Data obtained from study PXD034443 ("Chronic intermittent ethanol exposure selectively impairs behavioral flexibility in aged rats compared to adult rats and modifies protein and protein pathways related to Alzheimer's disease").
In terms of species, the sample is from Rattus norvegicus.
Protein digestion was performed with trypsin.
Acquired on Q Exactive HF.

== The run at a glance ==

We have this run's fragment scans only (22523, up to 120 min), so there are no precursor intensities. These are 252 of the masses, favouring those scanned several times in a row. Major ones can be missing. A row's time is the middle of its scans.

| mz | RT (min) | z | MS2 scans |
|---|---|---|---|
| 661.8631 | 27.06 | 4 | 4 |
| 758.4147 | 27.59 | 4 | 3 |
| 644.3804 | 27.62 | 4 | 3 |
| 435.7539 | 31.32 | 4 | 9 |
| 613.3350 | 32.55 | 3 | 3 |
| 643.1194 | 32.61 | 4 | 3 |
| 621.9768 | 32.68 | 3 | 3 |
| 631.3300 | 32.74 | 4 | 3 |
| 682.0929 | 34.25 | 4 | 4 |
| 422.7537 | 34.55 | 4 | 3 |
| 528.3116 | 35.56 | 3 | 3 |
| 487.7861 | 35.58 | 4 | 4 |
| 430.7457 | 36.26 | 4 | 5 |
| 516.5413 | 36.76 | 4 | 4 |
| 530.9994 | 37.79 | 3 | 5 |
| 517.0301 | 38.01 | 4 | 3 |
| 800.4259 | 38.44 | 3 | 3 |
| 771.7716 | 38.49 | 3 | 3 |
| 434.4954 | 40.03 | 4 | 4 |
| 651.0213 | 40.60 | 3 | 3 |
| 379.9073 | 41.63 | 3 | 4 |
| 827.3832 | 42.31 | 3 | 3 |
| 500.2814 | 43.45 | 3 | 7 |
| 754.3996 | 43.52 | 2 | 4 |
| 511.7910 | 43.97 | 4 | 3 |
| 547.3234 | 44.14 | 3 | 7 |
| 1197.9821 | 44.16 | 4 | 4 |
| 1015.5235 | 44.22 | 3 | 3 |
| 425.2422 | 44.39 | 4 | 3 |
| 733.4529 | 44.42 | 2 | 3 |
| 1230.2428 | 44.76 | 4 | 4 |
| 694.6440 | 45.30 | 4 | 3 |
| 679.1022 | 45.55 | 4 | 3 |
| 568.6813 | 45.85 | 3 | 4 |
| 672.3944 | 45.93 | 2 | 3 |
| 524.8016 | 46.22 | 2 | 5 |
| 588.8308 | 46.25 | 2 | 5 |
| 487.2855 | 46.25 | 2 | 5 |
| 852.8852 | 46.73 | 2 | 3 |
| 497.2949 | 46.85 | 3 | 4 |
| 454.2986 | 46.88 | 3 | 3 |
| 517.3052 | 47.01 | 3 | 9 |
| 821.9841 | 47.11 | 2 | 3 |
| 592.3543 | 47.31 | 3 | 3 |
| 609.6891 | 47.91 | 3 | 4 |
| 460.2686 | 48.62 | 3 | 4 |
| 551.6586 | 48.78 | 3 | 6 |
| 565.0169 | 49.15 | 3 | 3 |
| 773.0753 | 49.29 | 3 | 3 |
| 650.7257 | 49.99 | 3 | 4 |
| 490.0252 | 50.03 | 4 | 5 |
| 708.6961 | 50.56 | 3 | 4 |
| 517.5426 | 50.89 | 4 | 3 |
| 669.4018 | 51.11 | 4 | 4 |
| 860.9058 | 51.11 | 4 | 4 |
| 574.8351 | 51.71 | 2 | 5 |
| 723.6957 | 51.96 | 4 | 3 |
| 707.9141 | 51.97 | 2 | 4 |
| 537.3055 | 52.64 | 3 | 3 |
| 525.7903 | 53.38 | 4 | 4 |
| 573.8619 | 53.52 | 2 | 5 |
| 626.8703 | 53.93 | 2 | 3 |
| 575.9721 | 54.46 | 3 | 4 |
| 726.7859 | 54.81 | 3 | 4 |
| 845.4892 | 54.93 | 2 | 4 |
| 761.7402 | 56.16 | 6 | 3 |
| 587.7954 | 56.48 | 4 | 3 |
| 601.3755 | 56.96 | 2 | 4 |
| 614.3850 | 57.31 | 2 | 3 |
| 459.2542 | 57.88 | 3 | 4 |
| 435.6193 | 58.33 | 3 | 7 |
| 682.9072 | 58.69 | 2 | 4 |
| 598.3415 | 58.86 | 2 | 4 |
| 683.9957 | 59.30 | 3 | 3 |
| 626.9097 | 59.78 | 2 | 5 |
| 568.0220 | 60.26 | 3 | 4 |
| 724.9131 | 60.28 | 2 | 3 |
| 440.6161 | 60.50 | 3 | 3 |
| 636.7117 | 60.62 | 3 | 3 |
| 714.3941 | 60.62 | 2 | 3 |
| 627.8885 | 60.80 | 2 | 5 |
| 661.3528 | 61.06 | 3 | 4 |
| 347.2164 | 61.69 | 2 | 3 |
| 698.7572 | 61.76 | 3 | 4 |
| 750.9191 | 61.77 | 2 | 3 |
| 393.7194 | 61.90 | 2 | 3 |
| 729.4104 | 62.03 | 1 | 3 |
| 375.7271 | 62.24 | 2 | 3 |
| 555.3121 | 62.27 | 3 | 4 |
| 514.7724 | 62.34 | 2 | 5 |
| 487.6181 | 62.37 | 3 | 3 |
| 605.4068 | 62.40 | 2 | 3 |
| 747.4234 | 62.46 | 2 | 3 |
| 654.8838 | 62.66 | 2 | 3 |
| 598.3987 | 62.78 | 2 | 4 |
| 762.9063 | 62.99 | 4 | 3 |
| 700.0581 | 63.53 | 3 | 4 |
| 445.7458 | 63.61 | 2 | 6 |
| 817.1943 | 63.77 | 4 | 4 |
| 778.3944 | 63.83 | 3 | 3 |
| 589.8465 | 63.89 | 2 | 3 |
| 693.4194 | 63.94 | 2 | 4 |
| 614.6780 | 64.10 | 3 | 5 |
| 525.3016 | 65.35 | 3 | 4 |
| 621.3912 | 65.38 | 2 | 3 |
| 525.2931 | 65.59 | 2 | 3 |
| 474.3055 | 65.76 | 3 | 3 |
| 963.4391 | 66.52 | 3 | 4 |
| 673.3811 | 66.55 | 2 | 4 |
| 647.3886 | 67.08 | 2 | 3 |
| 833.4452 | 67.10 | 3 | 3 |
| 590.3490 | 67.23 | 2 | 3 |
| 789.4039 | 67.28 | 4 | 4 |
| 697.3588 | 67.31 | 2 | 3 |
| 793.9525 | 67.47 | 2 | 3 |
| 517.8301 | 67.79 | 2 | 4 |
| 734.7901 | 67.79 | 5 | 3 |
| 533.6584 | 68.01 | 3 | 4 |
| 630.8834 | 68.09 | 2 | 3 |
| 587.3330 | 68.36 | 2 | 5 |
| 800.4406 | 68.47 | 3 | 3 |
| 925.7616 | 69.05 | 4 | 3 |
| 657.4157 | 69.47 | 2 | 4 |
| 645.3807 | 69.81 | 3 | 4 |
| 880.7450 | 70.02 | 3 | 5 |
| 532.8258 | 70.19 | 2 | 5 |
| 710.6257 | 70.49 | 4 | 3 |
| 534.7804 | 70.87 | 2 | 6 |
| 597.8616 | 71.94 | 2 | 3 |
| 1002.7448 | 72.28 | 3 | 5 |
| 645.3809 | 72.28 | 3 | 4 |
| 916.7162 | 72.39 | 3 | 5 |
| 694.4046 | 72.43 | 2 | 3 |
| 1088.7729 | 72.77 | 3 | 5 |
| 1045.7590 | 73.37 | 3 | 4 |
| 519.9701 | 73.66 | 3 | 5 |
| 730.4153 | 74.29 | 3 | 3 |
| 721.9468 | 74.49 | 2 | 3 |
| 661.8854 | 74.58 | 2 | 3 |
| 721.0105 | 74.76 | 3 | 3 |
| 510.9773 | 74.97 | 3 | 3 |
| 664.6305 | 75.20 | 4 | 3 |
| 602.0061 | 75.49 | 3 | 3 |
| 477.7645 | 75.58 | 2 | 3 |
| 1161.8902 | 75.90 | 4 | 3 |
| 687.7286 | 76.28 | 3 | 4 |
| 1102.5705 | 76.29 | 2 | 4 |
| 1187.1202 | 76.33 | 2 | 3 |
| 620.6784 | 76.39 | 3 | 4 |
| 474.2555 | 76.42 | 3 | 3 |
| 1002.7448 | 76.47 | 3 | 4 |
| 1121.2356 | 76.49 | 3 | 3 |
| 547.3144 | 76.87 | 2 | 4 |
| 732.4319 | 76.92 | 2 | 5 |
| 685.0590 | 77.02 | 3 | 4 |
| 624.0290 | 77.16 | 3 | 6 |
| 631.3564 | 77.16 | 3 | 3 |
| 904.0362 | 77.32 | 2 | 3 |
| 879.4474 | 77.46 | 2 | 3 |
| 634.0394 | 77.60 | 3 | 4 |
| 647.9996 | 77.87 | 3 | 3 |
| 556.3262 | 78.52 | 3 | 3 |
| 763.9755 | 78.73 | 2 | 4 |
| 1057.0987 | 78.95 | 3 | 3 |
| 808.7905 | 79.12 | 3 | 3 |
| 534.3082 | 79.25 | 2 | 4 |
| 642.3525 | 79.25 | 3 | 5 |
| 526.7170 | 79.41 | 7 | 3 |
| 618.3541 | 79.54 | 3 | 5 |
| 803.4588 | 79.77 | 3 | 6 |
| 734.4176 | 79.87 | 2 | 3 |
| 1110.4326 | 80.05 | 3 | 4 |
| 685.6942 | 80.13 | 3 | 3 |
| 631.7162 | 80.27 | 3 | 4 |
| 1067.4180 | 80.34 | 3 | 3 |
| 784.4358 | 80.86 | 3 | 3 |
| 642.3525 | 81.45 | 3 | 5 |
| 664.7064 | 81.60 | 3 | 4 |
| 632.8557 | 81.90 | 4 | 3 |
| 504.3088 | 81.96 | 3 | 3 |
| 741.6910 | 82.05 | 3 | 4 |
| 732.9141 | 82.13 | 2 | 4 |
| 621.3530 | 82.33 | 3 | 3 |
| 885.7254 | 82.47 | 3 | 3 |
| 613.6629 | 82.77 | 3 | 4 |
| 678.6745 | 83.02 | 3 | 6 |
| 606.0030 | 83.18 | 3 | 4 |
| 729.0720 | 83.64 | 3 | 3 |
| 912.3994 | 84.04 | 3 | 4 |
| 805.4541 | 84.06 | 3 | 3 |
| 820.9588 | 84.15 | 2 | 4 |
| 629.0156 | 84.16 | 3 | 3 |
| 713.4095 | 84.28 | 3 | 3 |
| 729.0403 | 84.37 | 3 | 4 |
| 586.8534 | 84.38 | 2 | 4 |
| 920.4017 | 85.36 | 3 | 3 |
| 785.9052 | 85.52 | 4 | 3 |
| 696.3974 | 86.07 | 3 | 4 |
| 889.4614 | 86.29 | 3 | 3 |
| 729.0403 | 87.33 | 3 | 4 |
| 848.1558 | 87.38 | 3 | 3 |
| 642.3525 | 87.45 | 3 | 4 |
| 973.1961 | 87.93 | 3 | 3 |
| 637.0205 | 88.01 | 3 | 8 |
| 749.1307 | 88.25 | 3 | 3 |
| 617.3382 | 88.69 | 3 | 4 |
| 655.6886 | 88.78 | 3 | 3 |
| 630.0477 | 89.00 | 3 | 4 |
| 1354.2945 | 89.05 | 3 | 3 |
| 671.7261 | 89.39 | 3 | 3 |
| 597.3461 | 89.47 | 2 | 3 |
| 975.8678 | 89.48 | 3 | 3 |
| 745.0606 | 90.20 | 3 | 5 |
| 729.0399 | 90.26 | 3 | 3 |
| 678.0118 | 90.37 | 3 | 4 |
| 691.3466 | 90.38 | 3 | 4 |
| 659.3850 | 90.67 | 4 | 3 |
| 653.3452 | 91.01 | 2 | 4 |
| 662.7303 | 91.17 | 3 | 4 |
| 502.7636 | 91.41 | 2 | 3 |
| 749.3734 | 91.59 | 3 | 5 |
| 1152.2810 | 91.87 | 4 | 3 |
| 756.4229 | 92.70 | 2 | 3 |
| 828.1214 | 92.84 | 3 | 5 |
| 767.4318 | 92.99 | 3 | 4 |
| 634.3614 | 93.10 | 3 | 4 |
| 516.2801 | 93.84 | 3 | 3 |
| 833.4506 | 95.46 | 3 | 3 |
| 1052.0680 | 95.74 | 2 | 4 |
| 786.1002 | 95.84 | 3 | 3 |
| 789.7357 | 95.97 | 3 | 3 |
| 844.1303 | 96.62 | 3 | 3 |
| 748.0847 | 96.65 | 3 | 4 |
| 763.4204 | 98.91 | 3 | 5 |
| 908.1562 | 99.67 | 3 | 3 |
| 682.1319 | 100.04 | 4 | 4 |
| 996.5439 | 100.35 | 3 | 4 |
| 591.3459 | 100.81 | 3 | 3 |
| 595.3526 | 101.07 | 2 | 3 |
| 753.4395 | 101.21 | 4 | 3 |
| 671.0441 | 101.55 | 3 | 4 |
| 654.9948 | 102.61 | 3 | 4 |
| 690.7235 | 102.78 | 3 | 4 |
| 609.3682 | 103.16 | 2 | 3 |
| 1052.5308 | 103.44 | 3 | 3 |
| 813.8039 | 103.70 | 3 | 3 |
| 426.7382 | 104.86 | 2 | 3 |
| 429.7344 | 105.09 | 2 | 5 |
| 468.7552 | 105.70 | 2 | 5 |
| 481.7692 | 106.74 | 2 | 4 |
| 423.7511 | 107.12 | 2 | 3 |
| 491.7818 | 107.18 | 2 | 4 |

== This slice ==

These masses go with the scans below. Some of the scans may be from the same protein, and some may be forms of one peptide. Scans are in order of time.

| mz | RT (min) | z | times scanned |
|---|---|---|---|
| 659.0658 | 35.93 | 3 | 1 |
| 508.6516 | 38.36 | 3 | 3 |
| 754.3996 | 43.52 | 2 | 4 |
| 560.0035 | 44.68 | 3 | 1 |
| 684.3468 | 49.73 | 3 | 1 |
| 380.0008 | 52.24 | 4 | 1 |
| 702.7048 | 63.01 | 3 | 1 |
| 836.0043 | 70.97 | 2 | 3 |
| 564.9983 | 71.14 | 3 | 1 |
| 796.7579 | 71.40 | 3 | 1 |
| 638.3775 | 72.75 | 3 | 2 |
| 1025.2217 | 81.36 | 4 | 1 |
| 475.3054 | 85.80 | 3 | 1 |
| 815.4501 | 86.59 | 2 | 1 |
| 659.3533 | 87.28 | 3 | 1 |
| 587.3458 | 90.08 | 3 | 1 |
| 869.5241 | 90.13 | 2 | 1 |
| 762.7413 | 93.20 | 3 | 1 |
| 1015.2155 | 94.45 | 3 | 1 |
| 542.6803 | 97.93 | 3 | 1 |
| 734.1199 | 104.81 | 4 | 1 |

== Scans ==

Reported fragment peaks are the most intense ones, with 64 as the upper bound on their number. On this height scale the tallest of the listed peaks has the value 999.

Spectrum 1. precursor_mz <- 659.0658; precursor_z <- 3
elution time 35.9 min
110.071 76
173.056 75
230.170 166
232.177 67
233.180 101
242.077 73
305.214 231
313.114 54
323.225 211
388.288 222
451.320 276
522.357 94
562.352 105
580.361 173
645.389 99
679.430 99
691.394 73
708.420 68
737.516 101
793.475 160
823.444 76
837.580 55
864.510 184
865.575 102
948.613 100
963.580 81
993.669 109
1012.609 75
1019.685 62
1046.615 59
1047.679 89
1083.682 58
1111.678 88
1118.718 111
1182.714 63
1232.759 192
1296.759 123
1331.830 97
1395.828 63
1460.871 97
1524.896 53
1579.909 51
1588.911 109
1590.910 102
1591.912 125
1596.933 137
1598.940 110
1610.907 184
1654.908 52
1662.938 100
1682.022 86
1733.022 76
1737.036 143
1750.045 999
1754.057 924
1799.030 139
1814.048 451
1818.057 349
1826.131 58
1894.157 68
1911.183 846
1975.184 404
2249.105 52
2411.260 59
Candidate sequences:
#1 (+304.21)-K(+304.21)QM(+15.99)VANVEK(+304.21) | 0.99
Source protein: Vesicle transport through interaction with t-SNAREs homolog 1A (Vti1a, Q9JI51)
Labelled peaks:
- 451.320: y1 +K(+304.21)
- 580.361: y2 +E
- 679.430: y3 +V
- 793.475: y4 +N
- 864.510: y5 +A
- 963.580: y6 +V
- 737.516: b1 +(+304.21)-K(+304.21)
- 865.575: b2 +Q
- 1012.609: b3 +M(+15.99)
- 1111.678: b4 +V
- 1182.714: b5 +A
- 1296.759: b6 +N
- 1395.828: b7 +V
- 562.352: y2-18
- 1046.615: y7-64
- 948.613: b3-64
- 1047.679: b4-64
- 1118.718: b5-64
- 1232.759: b6-64
- 1331.830: b7-64
- 1460.871: b8-64
- 837.580: a2
- 1083.682: a4
- 1975.184: precursor
- 305.214: intact tag

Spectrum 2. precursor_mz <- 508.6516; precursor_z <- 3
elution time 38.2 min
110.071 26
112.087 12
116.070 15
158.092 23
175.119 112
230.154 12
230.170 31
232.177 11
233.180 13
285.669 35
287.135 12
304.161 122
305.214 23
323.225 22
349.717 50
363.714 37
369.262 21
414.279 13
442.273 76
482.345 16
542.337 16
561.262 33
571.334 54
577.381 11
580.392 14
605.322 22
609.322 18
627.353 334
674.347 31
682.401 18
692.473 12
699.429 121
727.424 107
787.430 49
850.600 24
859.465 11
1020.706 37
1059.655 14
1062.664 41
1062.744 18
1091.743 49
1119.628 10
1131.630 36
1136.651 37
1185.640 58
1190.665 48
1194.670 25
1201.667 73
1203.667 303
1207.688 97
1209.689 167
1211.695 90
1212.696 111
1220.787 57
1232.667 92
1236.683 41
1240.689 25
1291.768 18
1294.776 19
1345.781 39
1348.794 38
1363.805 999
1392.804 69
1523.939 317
Candidate sequences:
#1 (+304.21)-K(+304.21)LLGAEER | 0.90
Source protein: Septin-4 (Septin4, A0A096MJN4)
Labelled peaks:
- 175.119: y1 +R
- 304.161: y2 +E
- 561.262: y5 +GAE
- 674.347: y6 +L
- 787.430: y7 +L
- 369.262: b1^2 +(+304.21)-K(+304.21)
- 850.600: b2 +L
- 482.345: b3^2 +L
- 1020.706: b4 +G
- 1091.743: b5 +A
- 1220.787: b6 +E
- 158.092: y1-17
- 287.135: y2-17
- 1523.939: precursor
- 112.087: Imm-R-17
- 305.214: intact tag

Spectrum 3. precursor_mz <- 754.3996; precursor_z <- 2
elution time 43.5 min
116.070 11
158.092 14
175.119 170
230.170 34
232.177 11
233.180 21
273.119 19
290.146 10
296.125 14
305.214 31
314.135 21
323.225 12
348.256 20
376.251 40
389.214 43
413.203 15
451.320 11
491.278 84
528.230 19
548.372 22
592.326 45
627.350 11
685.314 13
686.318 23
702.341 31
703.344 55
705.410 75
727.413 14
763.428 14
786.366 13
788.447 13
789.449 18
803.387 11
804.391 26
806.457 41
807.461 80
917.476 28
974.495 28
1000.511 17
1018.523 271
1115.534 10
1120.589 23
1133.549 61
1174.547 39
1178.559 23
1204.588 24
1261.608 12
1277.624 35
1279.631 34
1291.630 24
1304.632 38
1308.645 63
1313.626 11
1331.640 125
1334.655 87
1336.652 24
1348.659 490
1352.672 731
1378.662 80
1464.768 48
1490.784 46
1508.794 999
Candidate sequences:
#1 (+304.21)-ADTLTPSEVDR | 0.90
Source protein: Septin-4 (Septin4, A0A096MJN4)
Labelled peaks:
- 175.119: y1 +R
- 290.146: y2 +D
- 389.214: y3 +V
- 702.341: y6 +PSE
- 803.387: y7 +T
- 376.251: b1 +(+304.21)-A
- 491.278: b2 +D
- 592.326: b3 +T
- 705.410: b4 +L
- 806.457: b5 +T
- 158.092: y1-17
- 273.119: y2-17
- 685.314: y6-17
- 786.366: y7-17
- 788.447: b5-18
- 348.256: a1
- 305.214: intact tag

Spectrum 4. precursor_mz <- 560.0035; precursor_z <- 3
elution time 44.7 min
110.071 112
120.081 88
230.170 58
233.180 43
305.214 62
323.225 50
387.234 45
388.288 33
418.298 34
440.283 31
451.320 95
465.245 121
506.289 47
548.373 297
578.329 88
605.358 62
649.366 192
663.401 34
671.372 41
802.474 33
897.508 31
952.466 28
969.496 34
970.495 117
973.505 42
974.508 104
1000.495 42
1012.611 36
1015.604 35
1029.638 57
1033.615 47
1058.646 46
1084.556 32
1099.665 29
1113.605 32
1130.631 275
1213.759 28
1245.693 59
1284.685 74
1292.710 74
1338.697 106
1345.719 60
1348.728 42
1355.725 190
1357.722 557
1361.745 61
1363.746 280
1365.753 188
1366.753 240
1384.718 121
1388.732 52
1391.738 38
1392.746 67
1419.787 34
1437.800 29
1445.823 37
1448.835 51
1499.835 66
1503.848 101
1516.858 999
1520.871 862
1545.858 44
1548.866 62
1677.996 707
Candidate sequences:
#1 (+304.21)-C(+57.02)LAPIRDPK(+304.21) | 0.99
Source protein: Tyrosine-protein kinase (Jak1, A6JRN2)
Labelled peaks:
- 451.320: y1 +K(+304.21)
- 548.373: y2 +P
- 663.401: y3 +D
- 1029.638: y6 +PIR
- 1213.759: y8 +LA
- 465.245: b1 +(+304.21)-C(+57.02)
- 578.329: b2 +L
- 649.366: b3 +A
- 1015.604: b6 +PIR
- 1130.631: b7 +D
- 802.474: y4-17
- 1012.611: y6-17
- 1113.605: b7-17
- 1677.996: precursor
- 305.214: intact tag

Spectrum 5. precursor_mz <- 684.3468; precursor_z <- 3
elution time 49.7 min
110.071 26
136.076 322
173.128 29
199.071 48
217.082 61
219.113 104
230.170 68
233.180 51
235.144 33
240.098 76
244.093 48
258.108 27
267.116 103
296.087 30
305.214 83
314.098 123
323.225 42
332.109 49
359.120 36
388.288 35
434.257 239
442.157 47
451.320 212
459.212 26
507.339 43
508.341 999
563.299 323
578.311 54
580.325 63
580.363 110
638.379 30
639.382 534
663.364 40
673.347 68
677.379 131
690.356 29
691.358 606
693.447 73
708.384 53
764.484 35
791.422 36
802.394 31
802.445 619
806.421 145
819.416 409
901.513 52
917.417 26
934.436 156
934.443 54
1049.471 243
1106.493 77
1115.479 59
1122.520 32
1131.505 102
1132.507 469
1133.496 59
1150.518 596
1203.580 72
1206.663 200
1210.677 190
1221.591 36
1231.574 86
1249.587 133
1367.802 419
Candidate sequences:
#1 (+304.21)-EEQQDDTVYMGK(+304.21) | 0.99
Source protein: Dynactin subunit 1 (Dctn1, P28023)
Labelled peaks:
- 451.320: y1 +K(+304.21)
- 508.341: y2 +G
- 639.382: y3 +M
- 802.445: y4 +Y
- 901.513: y5 +V
- 434.257: b1 +(+304.21)-E
- 563.299: b2 +E
- 691.358: b3 +Q
- 819.416: b4 +Q
- 934.443: b5 +D
- 1049.471: b6 +D
- 1150.518: b7 +T
- 1249.587: b8 +V
- 673.347: b3-18
- 802.394: b4-17
- 917.417: b5-17
- 1132.507: b7-18
- 1133.496: b7-17
- 1231.574: b8-18
- 663.364: a3
- 791.422: a4
- 1122.520: a7
- 1221.591: a8
- 199.071: int(DT-18)
- 217.082: int(DT)
- 240.098: int(EQ-18)
- 244.093: int(QD)
- 258.108: int(EQ)
- 314.098: int(DDT-18)
- 332.109: int(DDT)
- 359.120: int(QDD)
- 136.076: Imm-Y
- 305.214: intact tag

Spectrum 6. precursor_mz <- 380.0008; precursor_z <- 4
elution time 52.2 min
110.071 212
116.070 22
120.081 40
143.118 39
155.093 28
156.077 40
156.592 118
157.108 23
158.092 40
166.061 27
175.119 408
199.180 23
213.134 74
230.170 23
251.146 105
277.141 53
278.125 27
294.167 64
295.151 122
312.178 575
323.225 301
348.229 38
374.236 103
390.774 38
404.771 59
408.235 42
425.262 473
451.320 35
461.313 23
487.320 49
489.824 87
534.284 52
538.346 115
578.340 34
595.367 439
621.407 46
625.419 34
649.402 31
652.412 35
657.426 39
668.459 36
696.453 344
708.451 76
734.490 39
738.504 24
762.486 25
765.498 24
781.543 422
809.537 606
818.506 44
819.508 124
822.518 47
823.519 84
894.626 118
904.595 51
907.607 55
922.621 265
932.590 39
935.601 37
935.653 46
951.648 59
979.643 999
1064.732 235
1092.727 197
Candidate sequences:
#1 (+304.21)-EK(+304.21)LLLHR | 0.75
Labelled peaks:
- 175.119: y1 +R
- 312.178: y2 +H
- 156.592: y2^2
- 425.262: y3 +L
- 213.134: y3^2
- 538.346: y4 +L
- 979.643: b3 +(+304.21)-EK(+304.21)L
- 1092.727: b4 +L
- 157.108: y1-18
- 158.092: y1-17
- 294.167: y2-18
- 295.151: y2-17
- 408.235: y3-17
- 951.648: a3
- 1064.732: a4
- 110.071: Imm-H

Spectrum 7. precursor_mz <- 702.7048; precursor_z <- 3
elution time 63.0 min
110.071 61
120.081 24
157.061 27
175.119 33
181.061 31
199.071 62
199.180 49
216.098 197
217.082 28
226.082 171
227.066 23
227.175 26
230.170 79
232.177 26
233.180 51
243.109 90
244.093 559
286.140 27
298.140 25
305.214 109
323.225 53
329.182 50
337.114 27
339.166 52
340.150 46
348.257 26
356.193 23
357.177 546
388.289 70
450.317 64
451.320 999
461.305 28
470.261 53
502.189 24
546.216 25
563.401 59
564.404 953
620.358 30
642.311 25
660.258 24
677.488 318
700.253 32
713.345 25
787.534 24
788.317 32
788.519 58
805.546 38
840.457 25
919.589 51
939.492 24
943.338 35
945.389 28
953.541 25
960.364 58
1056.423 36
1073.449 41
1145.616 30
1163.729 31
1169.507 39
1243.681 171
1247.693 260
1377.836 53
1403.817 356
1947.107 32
Candidate sequences:
#1 NELLGDAGNSSENQLIK(+304.21) | 0.99
Source protein: Vesicle transport through interaction with t-SNAREs homolog 1A (Vti1a, Q9JI51)
Labelled peaks:
- 451.320: y1 +K(+304.21)
- 564.404: y2 +I
- 677.488: y3 +L
- 805.546: y4 +Q
- 919.589: y5 +N
- 244.093: b2 +NE
- 357.177: b3 +L
- 470.261: b4 +L
- 642.311: b6 +GD
- 713.345: b7 +A
- 787.534: y4-18
- 788.519: y4-17
- 226.082: b2-18
- 227.066: b2-17
- 339.166: b3-18
- 340.150: b3-17
- 1169.507: b12-18
- 216.098: a2
- 329.182: a3
- 199.071: int(SE-18)
- 199.180: int(LL-28)
- 217.082: int(SE)
- 227.175: int(LL)
- 243.109: int(NQ)
- 286.140: int(LGD)
- 356.193: int(NQL)
- 305.214: intact tag

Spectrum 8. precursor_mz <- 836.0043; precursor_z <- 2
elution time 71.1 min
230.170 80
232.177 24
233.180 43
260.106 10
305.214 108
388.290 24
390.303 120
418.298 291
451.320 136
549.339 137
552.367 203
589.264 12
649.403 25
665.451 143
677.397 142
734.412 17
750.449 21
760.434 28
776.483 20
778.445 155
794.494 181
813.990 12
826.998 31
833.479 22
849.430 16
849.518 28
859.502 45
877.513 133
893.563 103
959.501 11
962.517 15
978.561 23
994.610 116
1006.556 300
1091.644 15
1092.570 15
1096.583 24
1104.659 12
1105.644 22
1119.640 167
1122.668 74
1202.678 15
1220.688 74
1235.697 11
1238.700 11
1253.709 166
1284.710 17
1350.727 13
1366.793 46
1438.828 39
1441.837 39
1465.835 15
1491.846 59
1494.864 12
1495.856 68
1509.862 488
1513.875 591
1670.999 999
Candidate sequences:
#1 (+304.21)-IMQTVEITK(+304.21) | 0.99
Source protein: Septin-4 (Septin4, A0A096MJN4)
Labelled peaks:
- 451.320: y1 +K(+304.21)
- 552.367: y2 +T
- 665.451: y3 +I
- 794.494: y4 +E
- 893.563: y5 +V
- 994.610: y6 +T
- 1122.668: y7 +Q
- 1253.709: y8 +M
- 418.298: b1 +(+304.21)-I
- 549.339: b2 +M
- 677.397: b3 +Q
- 778.445: b4 +T
- 877.513: b5 +V
- 1006.556: b6 +E
- 1119.640: b7 +I
- 1220.688: b8 +T
- 776.483: y4-18
- 1104.659: y7-18
- 1105.644: y7-17
- 1235.697: y8-18
- 760.434: b4-18
- 859.502: b5-18
- 1202.678: b8-18
- 390.303: a1
- 649.403: a3
- 750.449: a4
- 849.518: a5
- 978.561: a6
- 1091.644: a7
- 826.998: precursor-18^2
- 1670.999: precursor
- 260.106: int(MQ)
- 305.214: intact tag

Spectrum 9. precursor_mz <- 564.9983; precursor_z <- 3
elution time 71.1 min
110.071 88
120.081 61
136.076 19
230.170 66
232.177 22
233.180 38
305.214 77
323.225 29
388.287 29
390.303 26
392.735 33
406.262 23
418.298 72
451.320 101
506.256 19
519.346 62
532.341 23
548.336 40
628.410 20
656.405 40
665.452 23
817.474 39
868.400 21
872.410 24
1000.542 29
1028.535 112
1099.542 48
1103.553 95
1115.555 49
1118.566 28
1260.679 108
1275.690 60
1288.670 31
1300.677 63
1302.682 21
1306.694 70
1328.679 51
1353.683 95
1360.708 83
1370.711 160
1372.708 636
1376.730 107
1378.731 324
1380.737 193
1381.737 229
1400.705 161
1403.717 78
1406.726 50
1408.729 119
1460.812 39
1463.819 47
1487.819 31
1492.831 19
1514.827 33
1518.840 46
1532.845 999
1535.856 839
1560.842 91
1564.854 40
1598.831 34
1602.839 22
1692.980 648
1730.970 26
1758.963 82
Candidate sequences: unidentified

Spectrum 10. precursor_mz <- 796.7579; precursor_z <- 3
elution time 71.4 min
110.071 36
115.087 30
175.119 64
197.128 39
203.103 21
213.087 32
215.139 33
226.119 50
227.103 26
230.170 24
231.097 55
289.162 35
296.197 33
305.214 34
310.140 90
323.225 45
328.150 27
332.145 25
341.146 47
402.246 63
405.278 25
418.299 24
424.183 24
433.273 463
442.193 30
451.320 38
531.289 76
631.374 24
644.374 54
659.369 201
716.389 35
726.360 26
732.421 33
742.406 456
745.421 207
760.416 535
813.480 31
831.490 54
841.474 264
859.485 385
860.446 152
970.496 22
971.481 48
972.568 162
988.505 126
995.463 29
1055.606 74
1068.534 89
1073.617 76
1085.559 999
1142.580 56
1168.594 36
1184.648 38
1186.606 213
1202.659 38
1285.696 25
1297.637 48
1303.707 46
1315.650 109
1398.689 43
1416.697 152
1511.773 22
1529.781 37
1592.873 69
Candidate sequences:
#1 (+304.21)-QPETVLTETPQDTIELNR | 0.99
Source protein: Cell division cycle protein 27 homolog (Cdc27, Q4V8A2)
Labelled peaks:
- 175.119: y1 +R
- 289.162: y2 +N
- 402.246: y3 +L
- 531.289: y4 +E
- 644.374: y5 +I
- 745.421: y6 +T
- 860.446: y7 +D
- 988.505: y8 +Q
- 1085.559: y9 +P
- 1186.606: y10 +T
- 1315.650: y11 +E
- 1416.697: y12 +T
- 1529.781: y13 +L
- 433.273: b1 +(+304.21)-Q
- 659.369: b3 +PE
- 760.416: b4 +T
- 859.485: b5 +V
- 972.568: b6 +L
- 1073.617: b7 +T
- 1202.659: b8 +E
- 1303.707: b9 +T
- 970.496: y8-18
- 971.481: y8-17
- 1068.534: y9-17
- 1168.594: y10-18
- 1297.637: y11-18
- 1398.689: y12-18
- 742.406: b4-18
- 841.474: b5-18
- 1055.606: b7-18
- 1184.648: b8-18
- 1285.696: b9-18
- 405.278: a1
- 631.374: a3
- 732.421: a4
- 831.490: a5
- 197.128: int(LT-18)
- 203.103: int(ET-28)
- 213.087: int(ET-18)
- 215.139: int(LT)
- 226.119: int(PQ)
- 227.103: int(PE)
- 231.097: int(ET)
- 310.140: int(PET-18)
- 328.150: int(PET)
- 332.145: int(TET)
- 341.146: int(PQD)
- 442.193: int(TPQD)
- 305.214: intact tag

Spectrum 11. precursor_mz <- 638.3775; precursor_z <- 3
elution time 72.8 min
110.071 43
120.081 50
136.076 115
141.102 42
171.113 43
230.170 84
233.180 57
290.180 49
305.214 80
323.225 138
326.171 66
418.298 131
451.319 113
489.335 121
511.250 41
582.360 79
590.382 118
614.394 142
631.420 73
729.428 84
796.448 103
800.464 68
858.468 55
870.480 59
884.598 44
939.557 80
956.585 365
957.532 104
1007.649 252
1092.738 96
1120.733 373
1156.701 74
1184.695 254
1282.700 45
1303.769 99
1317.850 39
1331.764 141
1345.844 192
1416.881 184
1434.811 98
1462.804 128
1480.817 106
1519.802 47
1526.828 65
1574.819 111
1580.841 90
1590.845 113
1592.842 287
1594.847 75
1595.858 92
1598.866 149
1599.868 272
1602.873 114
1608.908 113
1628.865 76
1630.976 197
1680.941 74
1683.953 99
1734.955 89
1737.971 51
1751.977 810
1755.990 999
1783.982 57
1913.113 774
Candidate sequences:
#1 (+304.21)-GLRPLDVEFMK(+304.21) | 0.95
Source protein: Septin-4 (Septin4, A0A096MJN4)
Labelled peaks:
- 451.319: y1 +K(+304.21)
- 582.360: y2 +M
- 729.428: y3 +F
- 858.468: y4 +E
- 957.532: y5 +V
- 1282.700: y8 +PLD
- 631.420: b3 +(+304.21)-GLR
- 956.585: b6 +PLD
- 1184.695: b8 +VE
- 1331.764: b9 +F
- 1462.804: b10 +M
- 614.394: b3-17
- 939.557: b6-17
- 1156.701: a8
- 1303.769: a9
- 1434.811: a10
- 1913.113: precursor
- 120.081: Imm-F
- 305.214: intact tag

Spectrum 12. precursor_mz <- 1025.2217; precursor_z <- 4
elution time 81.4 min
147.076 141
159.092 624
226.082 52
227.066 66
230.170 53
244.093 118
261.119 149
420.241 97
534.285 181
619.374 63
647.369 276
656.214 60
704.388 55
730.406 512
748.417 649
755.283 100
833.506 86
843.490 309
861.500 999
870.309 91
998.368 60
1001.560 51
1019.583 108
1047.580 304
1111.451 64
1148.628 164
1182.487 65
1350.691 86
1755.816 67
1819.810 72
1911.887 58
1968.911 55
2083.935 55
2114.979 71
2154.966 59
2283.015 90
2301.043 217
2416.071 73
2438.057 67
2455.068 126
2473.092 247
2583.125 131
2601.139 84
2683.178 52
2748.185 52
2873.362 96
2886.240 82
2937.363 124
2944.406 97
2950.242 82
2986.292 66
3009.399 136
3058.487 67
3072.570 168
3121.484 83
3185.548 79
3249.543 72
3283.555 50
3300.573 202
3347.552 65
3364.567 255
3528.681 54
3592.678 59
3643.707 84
Candidate sequences:
#1 (+304.21)-DNLTLWTSDM(+15.99)QGDGEEQNK(+304.21)EALQDVEDENQ plus a sodium ion in place of a proton (+21.982 Da), site not determined | 0.90
Source protein: 14-3-3 protein epsilon (Ywhae, P62260)
Labelled peaks:
- 147.076: y1 +Q
- 261.119: y2 +N
- 656.214: y5 +ED(+21.98)E
- 755.283: y6 +V
- 870.309: y7 +D
- 998.368: y8 +Q
- 1111.451: y9 +L
- 1182.487: y10 +A
- 2114.979: y15
- 2301.043: y17 +GE
- 2416.071: y18 +D
- 2473.092: y19 +G
- 2601.139: y20 +Q
- 2748.185: y21 +M(+15.99)
- 2950.242: y23 +SD
- 420.241: b1 +(+304.21)-D
- 534.285: b2 +N
- 647.369: b3 +L
- 748.417: b4 +T
- 861.500: b5 +L
- 1047.580: b6 +W
- 1148.628: b7 +T
- 1350.691: b9 +SD
- 244.093: y2-17
- 1968.911: y14-17
- 2283.015: y17-18
- 2455.068: y19-18
- 2583.125: y20-18
- 2886.240: y23-64
- 730.406: b4-18
- 843.490: b5-18
- 619.374: a3
- 833.506: a5
- 1019.583: a6
- 159.092: Imm-W

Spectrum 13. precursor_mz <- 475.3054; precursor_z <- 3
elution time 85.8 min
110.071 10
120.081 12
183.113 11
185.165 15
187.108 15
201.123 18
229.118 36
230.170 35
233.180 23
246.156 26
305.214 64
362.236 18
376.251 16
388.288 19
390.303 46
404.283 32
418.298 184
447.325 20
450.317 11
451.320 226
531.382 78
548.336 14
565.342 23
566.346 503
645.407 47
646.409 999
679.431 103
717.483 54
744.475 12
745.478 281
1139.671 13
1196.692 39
Candidate sequences:
#1 (+304.21)-ILDVLDK(+304.21) | 0.95
Source protein: 14-3-3 protein epsilon (Ywhae, P62260)
Labelled peaks:
- 451.320: y1 +K(+304.21)
- 566.346: y2 +D
- 679.431: y3 +L
- 418.298: b1 +(+304.21)-I
- 531.382: b2 +L
- 646.409: b3 +D
- 745.478: b4 +V
- 548.336: y2-18
- 390.303: a1
- 717.483: a4
- 201.123: int(LD-28)
- 229.118: int(LD)
- 305.214: intact tag

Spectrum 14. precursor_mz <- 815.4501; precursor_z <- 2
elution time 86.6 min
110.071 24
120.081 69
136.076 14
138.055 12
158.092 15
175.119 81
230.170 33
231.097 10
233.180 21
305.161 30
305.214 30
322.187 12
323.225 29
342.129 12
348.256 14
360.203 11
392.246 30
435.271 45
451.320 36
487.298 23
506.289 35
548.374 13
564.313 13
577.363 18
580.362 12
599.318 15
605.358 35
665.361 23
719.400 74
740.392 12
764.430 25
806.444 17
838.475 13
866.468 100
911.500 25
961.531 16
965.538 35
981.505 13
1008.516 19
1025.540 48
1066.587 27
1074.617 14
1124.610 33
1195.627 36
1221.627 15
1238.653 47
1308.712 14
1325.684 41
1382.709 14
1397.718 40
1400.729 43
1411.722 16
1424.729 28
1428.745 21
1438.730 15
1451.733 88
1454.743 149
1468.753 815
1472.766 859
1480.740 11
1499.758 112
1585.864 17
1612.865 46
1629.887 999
Candidate sequences:
#1 (+304.21)-SNVNFVTEIFR | 0.99
Source protein: Ral GTPase activating protein catalytic subunit alpha 1 (Ralgapa1, A0A8I6GE30)
Labelled peaks:
- 175.119: y1 +R
- 322.187: y2 +F
- 435.271: y3 +I
- 564.313: y4 +E
- 665.361: y5 +T
- 764.430: y6 +V
- 911.500: y7 +F
- 1025.540: y8 +N
- 1124.610: y9 +V
- 1238.653: y10 +N
- 392.246: b1 +(+304.21)-S
- 506.289: b2 +N
- 605.358: b3 +V
- 719.400: b4 +N
- 866.468: b5 +F
- 965.538: b6 +V
- 1066.587: b7 +T
- 1195.627: b8 +E
- 1308.712: b9 +I
- 158.092: y1-17
- 305.161: y2-17
- 1008.516: y8-17
- 1221.627: y10-17
- 577.363: a3
- 838.475: a5
- 806.444: precursor-18^2
- 1629.887: precursor
- 120.081: Imm-F
- 305.214: intact tag

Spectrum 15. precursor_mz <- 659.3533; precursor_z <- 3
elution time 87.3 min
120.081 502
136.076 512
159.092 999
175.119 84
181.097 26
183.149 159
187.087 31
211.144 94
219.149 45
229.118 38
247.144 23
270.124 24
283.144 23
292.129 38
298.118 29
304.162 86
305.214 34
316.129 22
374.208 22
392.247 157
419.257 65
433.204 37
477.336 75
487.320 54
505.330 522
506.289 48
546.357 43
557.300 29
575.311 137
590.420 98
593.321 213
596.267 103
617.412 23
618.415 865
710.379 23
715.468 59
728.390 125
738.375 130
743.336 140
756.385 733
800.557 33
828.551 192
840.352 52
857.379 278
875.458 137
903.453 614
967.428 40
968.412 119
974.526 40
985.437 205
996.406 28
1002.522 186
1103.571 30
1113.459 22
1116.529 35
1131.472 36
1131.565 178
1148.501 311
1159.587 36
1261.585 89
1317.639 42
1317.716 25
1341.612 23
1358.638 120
Candidate sequences:
#1 (+304.21)-SLIPLYQNFYEER | 0.99
Source protein: Ral GTPase activating protein catalytic subunit alpha 1 (Ralgapa1, A0A8I6GE30)
Labelled peaks:
- 175.119: y1 +R
- 304.162: y2 +E
- 433.204: y3 +E
- 596.267: y4 +Y
- 743.336: y5 +F
- 857.379: y6 +N
- 985.437: y7 +Q
- 1148.501: y8 +Y
- 1261.585: y9 +L
- 1358.638: y10 +P
- 392.247: b1 +(+304.21)-S
- 505.330: b2 +L
- 618.415: b3 +I
- 715.468: b4 +P
- 828.551: b5 +L
- 840.352: y6-17
- 967.428: y7-18
- 968.412: y7-17
- 1131.472: y8-17
- 1341.612: y10-17
- 487.320: b2-18
- 477.336: a2
- 590.420: a3
- 800.557: a5
- 183.149: int(IP-28)
- 211.144: int(IP)
- 292.129: int(YQ)
- 374.208: int(PLY)
- 120.081: Imm-F
- 136.076: Imm-Y
- 305.214: intact tag

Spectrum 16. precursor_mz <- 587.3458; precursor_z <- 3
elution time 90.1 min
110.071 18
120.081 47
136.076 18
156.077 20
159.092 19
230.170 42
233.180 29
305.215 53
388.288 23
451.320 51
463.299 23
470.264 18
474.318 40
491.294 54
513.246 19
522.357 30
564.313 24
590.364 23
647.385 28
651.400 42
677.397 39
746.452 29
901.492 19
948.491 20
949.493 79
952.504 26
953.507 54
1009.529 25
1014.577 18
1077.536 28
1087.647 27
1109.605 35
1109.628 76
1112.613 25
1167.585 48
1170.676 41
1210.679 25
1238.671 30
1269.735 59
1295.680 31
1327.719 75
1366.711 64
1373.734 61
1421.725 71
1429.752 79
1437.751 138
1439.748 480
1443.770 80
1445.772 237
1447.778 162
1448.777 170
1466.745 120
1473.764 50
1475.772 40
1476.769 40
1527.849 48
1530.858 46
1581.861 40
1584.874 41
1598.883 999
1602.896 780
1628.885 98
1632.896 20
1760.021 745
Candidate sequences:
#1 (+304.21)-WVGVILDEAK(+304.21) plus a sodium ion in place of a proton (+21.982 Da), site not determined | 0.40
Source protein: Dynactin subunit 1 (Dctn1, P28023), if the peptide is right
Labelled peaks:
- 451.320: y1 +K(+304.21)
- 522.357: y2 +A
- 901.492: y5 +LDE(+21.98)
- 1014.577: y6 +I
- 1170.676: y8 +GV
- 1269.735: y9 +V
- 491.294: b1 +(+304.21)-W
- 590.364: b2 +V
- 647.385: b3 +G
- 746.452: b4 +V
- 1087.647: b7 +ILD
- 1238.671: b8 +E(+21.98)
- 463.299: a1
- 1210.679: a8
- 1760.021: precursor
- 159.092: Imm-W
- 305.215: intact tag

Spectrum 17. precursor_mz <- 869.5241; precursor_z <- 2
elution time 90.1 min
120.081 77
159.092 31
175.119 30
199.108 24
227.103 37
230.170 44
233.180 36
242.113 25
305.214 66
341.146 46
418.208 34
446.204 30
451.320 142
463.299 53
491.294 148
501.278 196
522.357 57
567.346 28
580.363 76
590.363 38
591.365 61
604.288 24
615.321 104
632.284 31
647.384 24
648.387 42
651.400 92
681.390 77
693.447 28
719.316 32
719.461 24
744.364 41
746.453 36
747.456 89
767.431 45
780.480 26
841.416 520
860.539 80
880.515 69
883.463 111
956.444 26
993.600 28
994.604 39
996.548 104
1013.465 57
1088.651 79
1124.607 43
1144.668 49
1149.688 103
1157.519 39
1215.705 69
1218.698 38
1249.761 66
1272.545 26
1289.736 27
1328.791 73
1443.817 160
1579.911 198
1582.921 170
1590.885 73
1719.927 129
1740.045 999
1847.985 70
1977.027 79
Candidate sequences:
#1 (+304.21)-WVGVILDEAK(+304.21) | 0.90
Source protein: Dynactin subunit 1 (Dctn1, P28023)
Labelled peaks:
- 451.320: y1 +K(+304.21)
- 522.357: y2 +A
- 651.400: y3 +E
- 491.294: b1 +(+304.21)-W
- 590.363: b2 +V
- 647.384: b3 +G
- 746.453: b4 +V
- 463.299: a1
- 159.092: Imm-W
- 305.214: intact tag

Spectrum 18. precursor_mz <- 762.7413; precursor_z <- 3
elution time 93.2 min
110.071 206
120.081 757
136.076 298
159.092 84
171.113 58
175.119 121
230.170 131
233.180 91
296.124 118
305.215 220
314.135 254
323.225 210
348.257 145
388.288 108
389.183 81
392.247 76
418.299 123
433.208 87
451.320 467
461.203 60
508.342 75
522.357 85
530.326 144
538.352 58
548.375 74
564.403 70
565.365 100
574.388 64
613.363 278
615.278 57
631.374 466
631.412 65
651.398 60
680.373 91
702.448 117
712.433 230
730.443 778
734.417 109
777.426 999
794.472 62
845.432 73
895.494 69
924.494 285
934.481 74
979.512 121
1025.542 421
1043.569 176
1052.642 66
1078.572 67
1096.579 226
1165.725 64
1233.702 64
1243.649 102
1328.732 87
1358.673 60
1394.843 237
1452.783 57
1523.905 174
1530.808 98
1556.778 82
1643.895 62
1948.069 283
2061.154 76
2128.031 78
Candidate sequences:
#1 (+304.21)-PGATVPTDFATFPSSAFLR | 0.99
Source protein: Dynactin subunit 1 (Dctn1, P28023)
Labelled peaks:
- 175.119: y1 +R
- 680.373: y6
- 777.426: y7 +P
- 924.494: y8 +F
- 1025.542: y9 +T
- 1096.579: y10 +A
- 1243.649: y11 +F
- 1358.673: y12 +D
- 1556.778: y14 +PT
- 530.326: b3 +(+304.21)-PGA
- 631.374: b4 +T
- 730.443: b5 +V
- 1043.569: b8 +PTD
- 1078.572: y10-18
- 613.363: b4-18
- 712.433: b5-18
- 702.448: a5
- 296.124: int(PTD-18)
- 314.135: int(PTD)
- 433.208: int(TFPS)
- 461.203: int(PTDF)
- 120.081: Imm-F
- 305.215: intact tag

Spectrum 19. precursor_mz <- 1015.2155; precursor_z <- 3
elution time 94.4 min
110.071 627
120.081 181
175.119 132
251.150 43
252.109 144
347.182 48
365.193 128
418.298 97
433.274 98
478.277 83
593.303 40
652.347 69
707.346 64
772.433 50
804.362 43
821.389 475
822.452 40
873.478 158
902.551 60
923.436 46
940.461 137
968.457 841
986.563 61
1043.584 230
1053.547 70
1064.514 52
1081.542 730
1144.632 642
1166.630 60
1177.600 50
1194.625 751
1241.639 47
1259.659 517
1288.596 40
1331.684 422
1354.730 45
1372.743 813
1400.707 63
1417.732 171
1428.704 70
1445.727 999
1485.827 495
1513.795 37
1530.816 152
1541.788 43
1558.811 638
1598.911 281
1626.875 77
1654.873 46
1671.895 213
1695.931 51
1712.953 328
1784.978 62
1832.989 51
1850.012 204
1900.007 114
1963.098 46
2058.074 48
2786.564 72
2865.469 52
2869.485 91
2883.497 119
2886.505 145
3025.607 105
Candidate sequences:
#1 (+304.21)-QC(+57.02)NNFLLHNLILDTGITQQLVER | 0.99
Source protein: Voltage-dependent calcium channel subunit alpha-2/delta-2 (Cacna2d2, Q8CFG6)
Labelled peaks:
- 175.119: y1 +R
- 772.433: y6
- 873.478: y7 +T
- 986.563: y8 +I
- 1043.584: y9 +G
- 1144.632: y10 +T
- 1259.659: y11 +D
- 1372.743: y12 +L
- 1485.827: y13 +I
- 1598.911: y14 +L
- 1712.953: y15 +N
- 1850.012: y16 +H
- 1963.098: y17 +L
- 433.274: b1 +(+304.21)-Q
- 593.303: b2 +C(+57.02)
- 707.346: b3 +N
- 821.389: b4 +N
- 968.457: b5 +F
- 1081.542: b6 +L
- 1194.625: b7 +L
- 1331.684: b8 +H
- 1445.727: b9 +N
- 1558.811: b10 +L
- 1671.895: b11 +I
- 1784.978: b12 +L
- 1900.007: b13 +D
- 2058.074: b15 +TG
- 1241.639: y11-18
- 1354.730: y12-18
- 1695.931: y15-17
- 1832.989: y16-17
- 804.362: b4-17
- 1064.514: b6-17
- 1177.600: b7-17
- 1428.704: b9-17
- 1541.788: b10-17
- 1654.873: b11-17
- 940.461: a5
- 1053.547: a6
- 1166.630: a7
- 1417.732: a9
- 1530.816: a10
- 251.150: int(LH)
- 252.109: int(HN)
- 365.193: int(LHN)
- 478.277: int(LLHN)
- 110.071: Imm-H
- 120.081: Imm-F

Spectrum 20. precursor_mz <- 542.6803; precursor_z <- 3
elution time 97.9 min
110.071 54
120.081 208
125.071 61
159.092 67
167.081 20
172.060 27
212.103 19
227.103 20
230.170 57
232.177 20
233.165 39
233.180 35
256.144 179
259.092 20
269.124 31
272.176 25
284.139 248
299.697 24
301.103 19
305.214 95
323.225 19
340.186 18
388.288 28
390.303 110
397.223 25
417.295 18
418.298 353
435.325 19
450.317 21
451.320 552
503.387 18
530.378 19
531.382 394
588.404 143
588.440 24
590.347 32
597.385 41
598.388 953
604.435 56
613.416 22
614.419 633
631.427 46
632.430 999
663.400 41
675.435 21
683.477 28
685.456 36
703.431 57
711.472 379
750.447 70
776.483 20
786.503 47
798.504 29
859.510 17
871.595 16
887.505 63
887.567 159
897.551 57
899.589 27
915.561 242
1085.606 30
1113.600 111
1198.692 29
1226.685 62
Candidate sequences:
#1 (+304.21)-ILTPWLFK(+304.21) | 0.99
Source protein: Ral GTPase activating protein catalytic subunit alpha 1 (Ralgapa1, A0A8I6GE30)
Labelled peaks:
- 451.320: y1 +K(+304.21)
- 598.388: y2 +F
- 299.697: y2^2
- 711.472: y3 +L
- 897.551: y4 +W
- 418.298: b1 +(+304.21)-I
- 531.382: b2 +L
- 632.430: b3 +T
- 915.561: b5 +PW
- 614.419: b3-18
- 390.303: a1
- 503.387: a2
- 604.435: a3
- 887.567: a5
- 256.144: int(PW-28)
- 284.139: int(PW)
- 397.223: int(PWL)
- 120.081: Imm-F
- 159.092: Imm-W
- 305.214: intact tag

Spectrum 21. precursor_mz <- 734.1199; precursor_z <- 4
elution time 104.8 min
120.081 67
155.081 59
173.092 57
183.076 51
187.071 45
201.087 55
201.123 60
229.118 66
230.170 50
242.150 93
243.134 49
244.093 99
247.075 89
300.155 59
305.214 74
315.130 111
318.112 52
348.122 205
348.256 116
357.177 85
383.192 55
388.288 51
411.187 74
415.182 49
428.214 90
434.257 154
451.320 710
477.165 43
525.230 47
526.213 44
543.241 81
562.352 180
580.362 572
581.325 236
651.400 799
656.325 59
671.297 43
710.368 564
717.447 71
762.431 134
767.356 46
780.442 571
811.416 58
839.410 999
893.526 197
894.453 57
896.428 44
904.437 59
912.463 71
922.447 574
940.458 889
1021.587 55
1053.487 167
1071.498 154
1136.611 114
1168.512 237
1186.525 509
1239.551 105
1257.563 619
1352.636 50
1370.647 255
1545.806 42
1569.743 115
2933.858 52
Candidate sequences:
#1 (+304.21)-EFEETMDALQADIDQLEAEK(+304.21) | 0.99
Source protein: Dynactin subunit 1 (Dctn1, P28023)
Labelled peaks:
- 451.320: y1 +K(+304.21)
- 580.362: y2 +E
- 651.400: y3 +A
- 780.442: y4 +E
- 893.526: y5 +L
- 1021.587: y6 +Q
- 1136.611: y7 +D
- 434.257: b1 +(+304.21)-E
- 581.325: b2 +F
- 710.368: b3 +E
- 839.410: b4 +E
- 940.458: b5 +T
- 1071.498: b6 +M
- 1186.525: b7 +D
- 1257.563: b8 +A
- 1370.647: b9 +L
- 1569.743: b11 +QA
- 562.352: y2-18
- 762.431: y4-18
- 1545.806: y11-18
- 922.447: b5-18
- 1053.487: b6-18
- 1168.512: b7-18
- 1239.551: b8-18
- 1352.636: b9-18
- 811.416: a4
- 912.463: a5
- 173.092: int(EA-28)
- 183.076: int(EA-18)
- 187.071: int(DA)
- 201.087: int(EA)
- 201.123: int(DI-28)
- 229.118: int(DI)
- 242.150: int(LQ)
- 243.134: int(LE)
- 244.093: int(DQ)
- 247.075: int(MD)
- 300.155: int(DAL)
- 315.130: int(QAD)
- 318.112: int(MDA)
- 348.122: int(TMD)
- 357.177: int(IDQ)
- 415.182: int(ADID)
- 428.214: int(DALQ)
- 477.165: int(ETMD)
- 120.081: Imm-F
- 305.214: intact tag

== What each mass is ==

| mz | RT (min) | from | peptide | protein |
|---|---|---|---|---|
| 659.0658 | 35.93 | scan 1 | (+304.21)-K(+304.21)QM(+15.99)VANVEK(+304.21) | Vti1a |
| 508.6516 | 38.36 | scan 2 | (+304.21)-K(+304.21)LLGAEER | Septin4 |
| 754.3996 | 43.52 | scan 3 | (+304.21)-ADTLTPSEVDR | Septin4 |
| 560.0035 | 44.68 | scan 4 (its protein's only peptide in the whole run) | (+304.21)-C(+57.02)LAPIRDPK(+304.21) | Jak1 (rests on one peptide) |
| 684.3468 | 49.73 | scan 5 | (+304.21)-EEQQDDTVYMGK(+304.21) | Dctn1 |
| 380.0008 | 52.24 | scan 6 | (+304.21)-EK(+304.21)LLLHR (uncertain) | - |
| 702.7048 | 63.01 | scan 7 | NELLGDAGNSSENQLIK(+304.21) | Vti1a |
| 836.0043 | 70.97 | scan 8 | (+304.21)-IMQTVEITK(+304.21) | Septin4 |
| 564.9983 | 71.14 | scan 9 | not assigned | - |
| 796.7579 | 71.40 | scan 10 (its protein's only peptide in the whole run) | (+304.21)-QPETVLTETPQDTIELNR | Cdc27 (rests on one peptide) |
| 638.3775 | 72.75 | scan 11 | (+304.21)-GLRPLDVEFMK(+304.21) | Septin4 |
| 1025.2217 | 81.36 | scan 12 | (+304.21)-DNLTLWTSDM(+15.99)QGDGEEQNK(+304.21)EALQDVEDENQ and a sodium ion in place of a proton (+21.982 Da), position not fixed by the fragments | Ywhae |
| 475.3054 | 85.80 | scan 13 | (+304.21)-ILDVLDK(+304.21) | Ywhae |
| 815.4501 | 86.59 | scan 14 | (+304.21)-SNVNFVTEIFR | Ralgapa1 |
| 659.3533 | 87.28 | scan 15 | (+304.21)-SLIPLYQNFYEER | Ralgapa1 |
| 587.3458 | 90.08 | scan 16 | (+304.21)-WVGVILDEAK(+304.21), carrying a sodium ion in place of a proton (+21.982 Da) at an undetermined site (only a guess) | Dctn1, if the peptide is right |
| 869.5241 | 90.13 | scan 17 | (+304.21)-WVGVILDEAK(+304.21) | Dctn1 |
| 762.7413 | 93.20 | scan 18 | (+304.21)-PGATVPTDFATFPSSAFLR | Dctn1 |
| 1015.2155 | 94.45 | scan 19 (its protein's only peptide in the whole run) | (+304.21)-QC(+57.02)NNFLLHNLILDTGITQQLVER | Cacna2d2 (rests on one peptide) |
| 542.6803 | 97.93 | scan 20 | (+304.21)-ILTPWLFK(+304.21) | Ralgapa1 |
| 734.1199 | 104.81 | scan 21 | (+304.21)-EFEETMDALQADIDQLEAEK(+304.21) | Dctn1 |

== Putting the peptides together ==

- Scans 1 and 7: 2 peptides of Vesicle transport through interaction with t-SNAREs homolog 1A (Vti1a, Q9JI51). These scans cover residues 35-43 and 101-117 of its 224 residues.
- Scans 2, 3, 8 and 11: 4 peptides of Septin-4 (Septin4, A0A096MJN4). These scans cover residues 155-171, 247-257 and 272-282 of its 459 residues.
- Scans 5, 17, 18 and 21: 4 peptides of Dynactin subunit 1 (Dctn1, P28023). These scans cover residues 57-66, 1010-1029, 1217-1235 and 1238-1249 of its 1280 residues. Scan 16 may belong here too.
- Scans 12 and 13: 2 peptides of 14-3-3 protein epsilon (Ywhae, P62260). These scans cover residues 100-106 and 226-255 of its 255 residues.
- Scans 14, 15 and 20: 3 peptides of Ral GTPase activating protein catalytic subunit alpha 1 (Ralgapa1, A0A8I6GE30). These scans cover residues 406-416, 1581-1588 and 2440-2452 of its 2538 residues.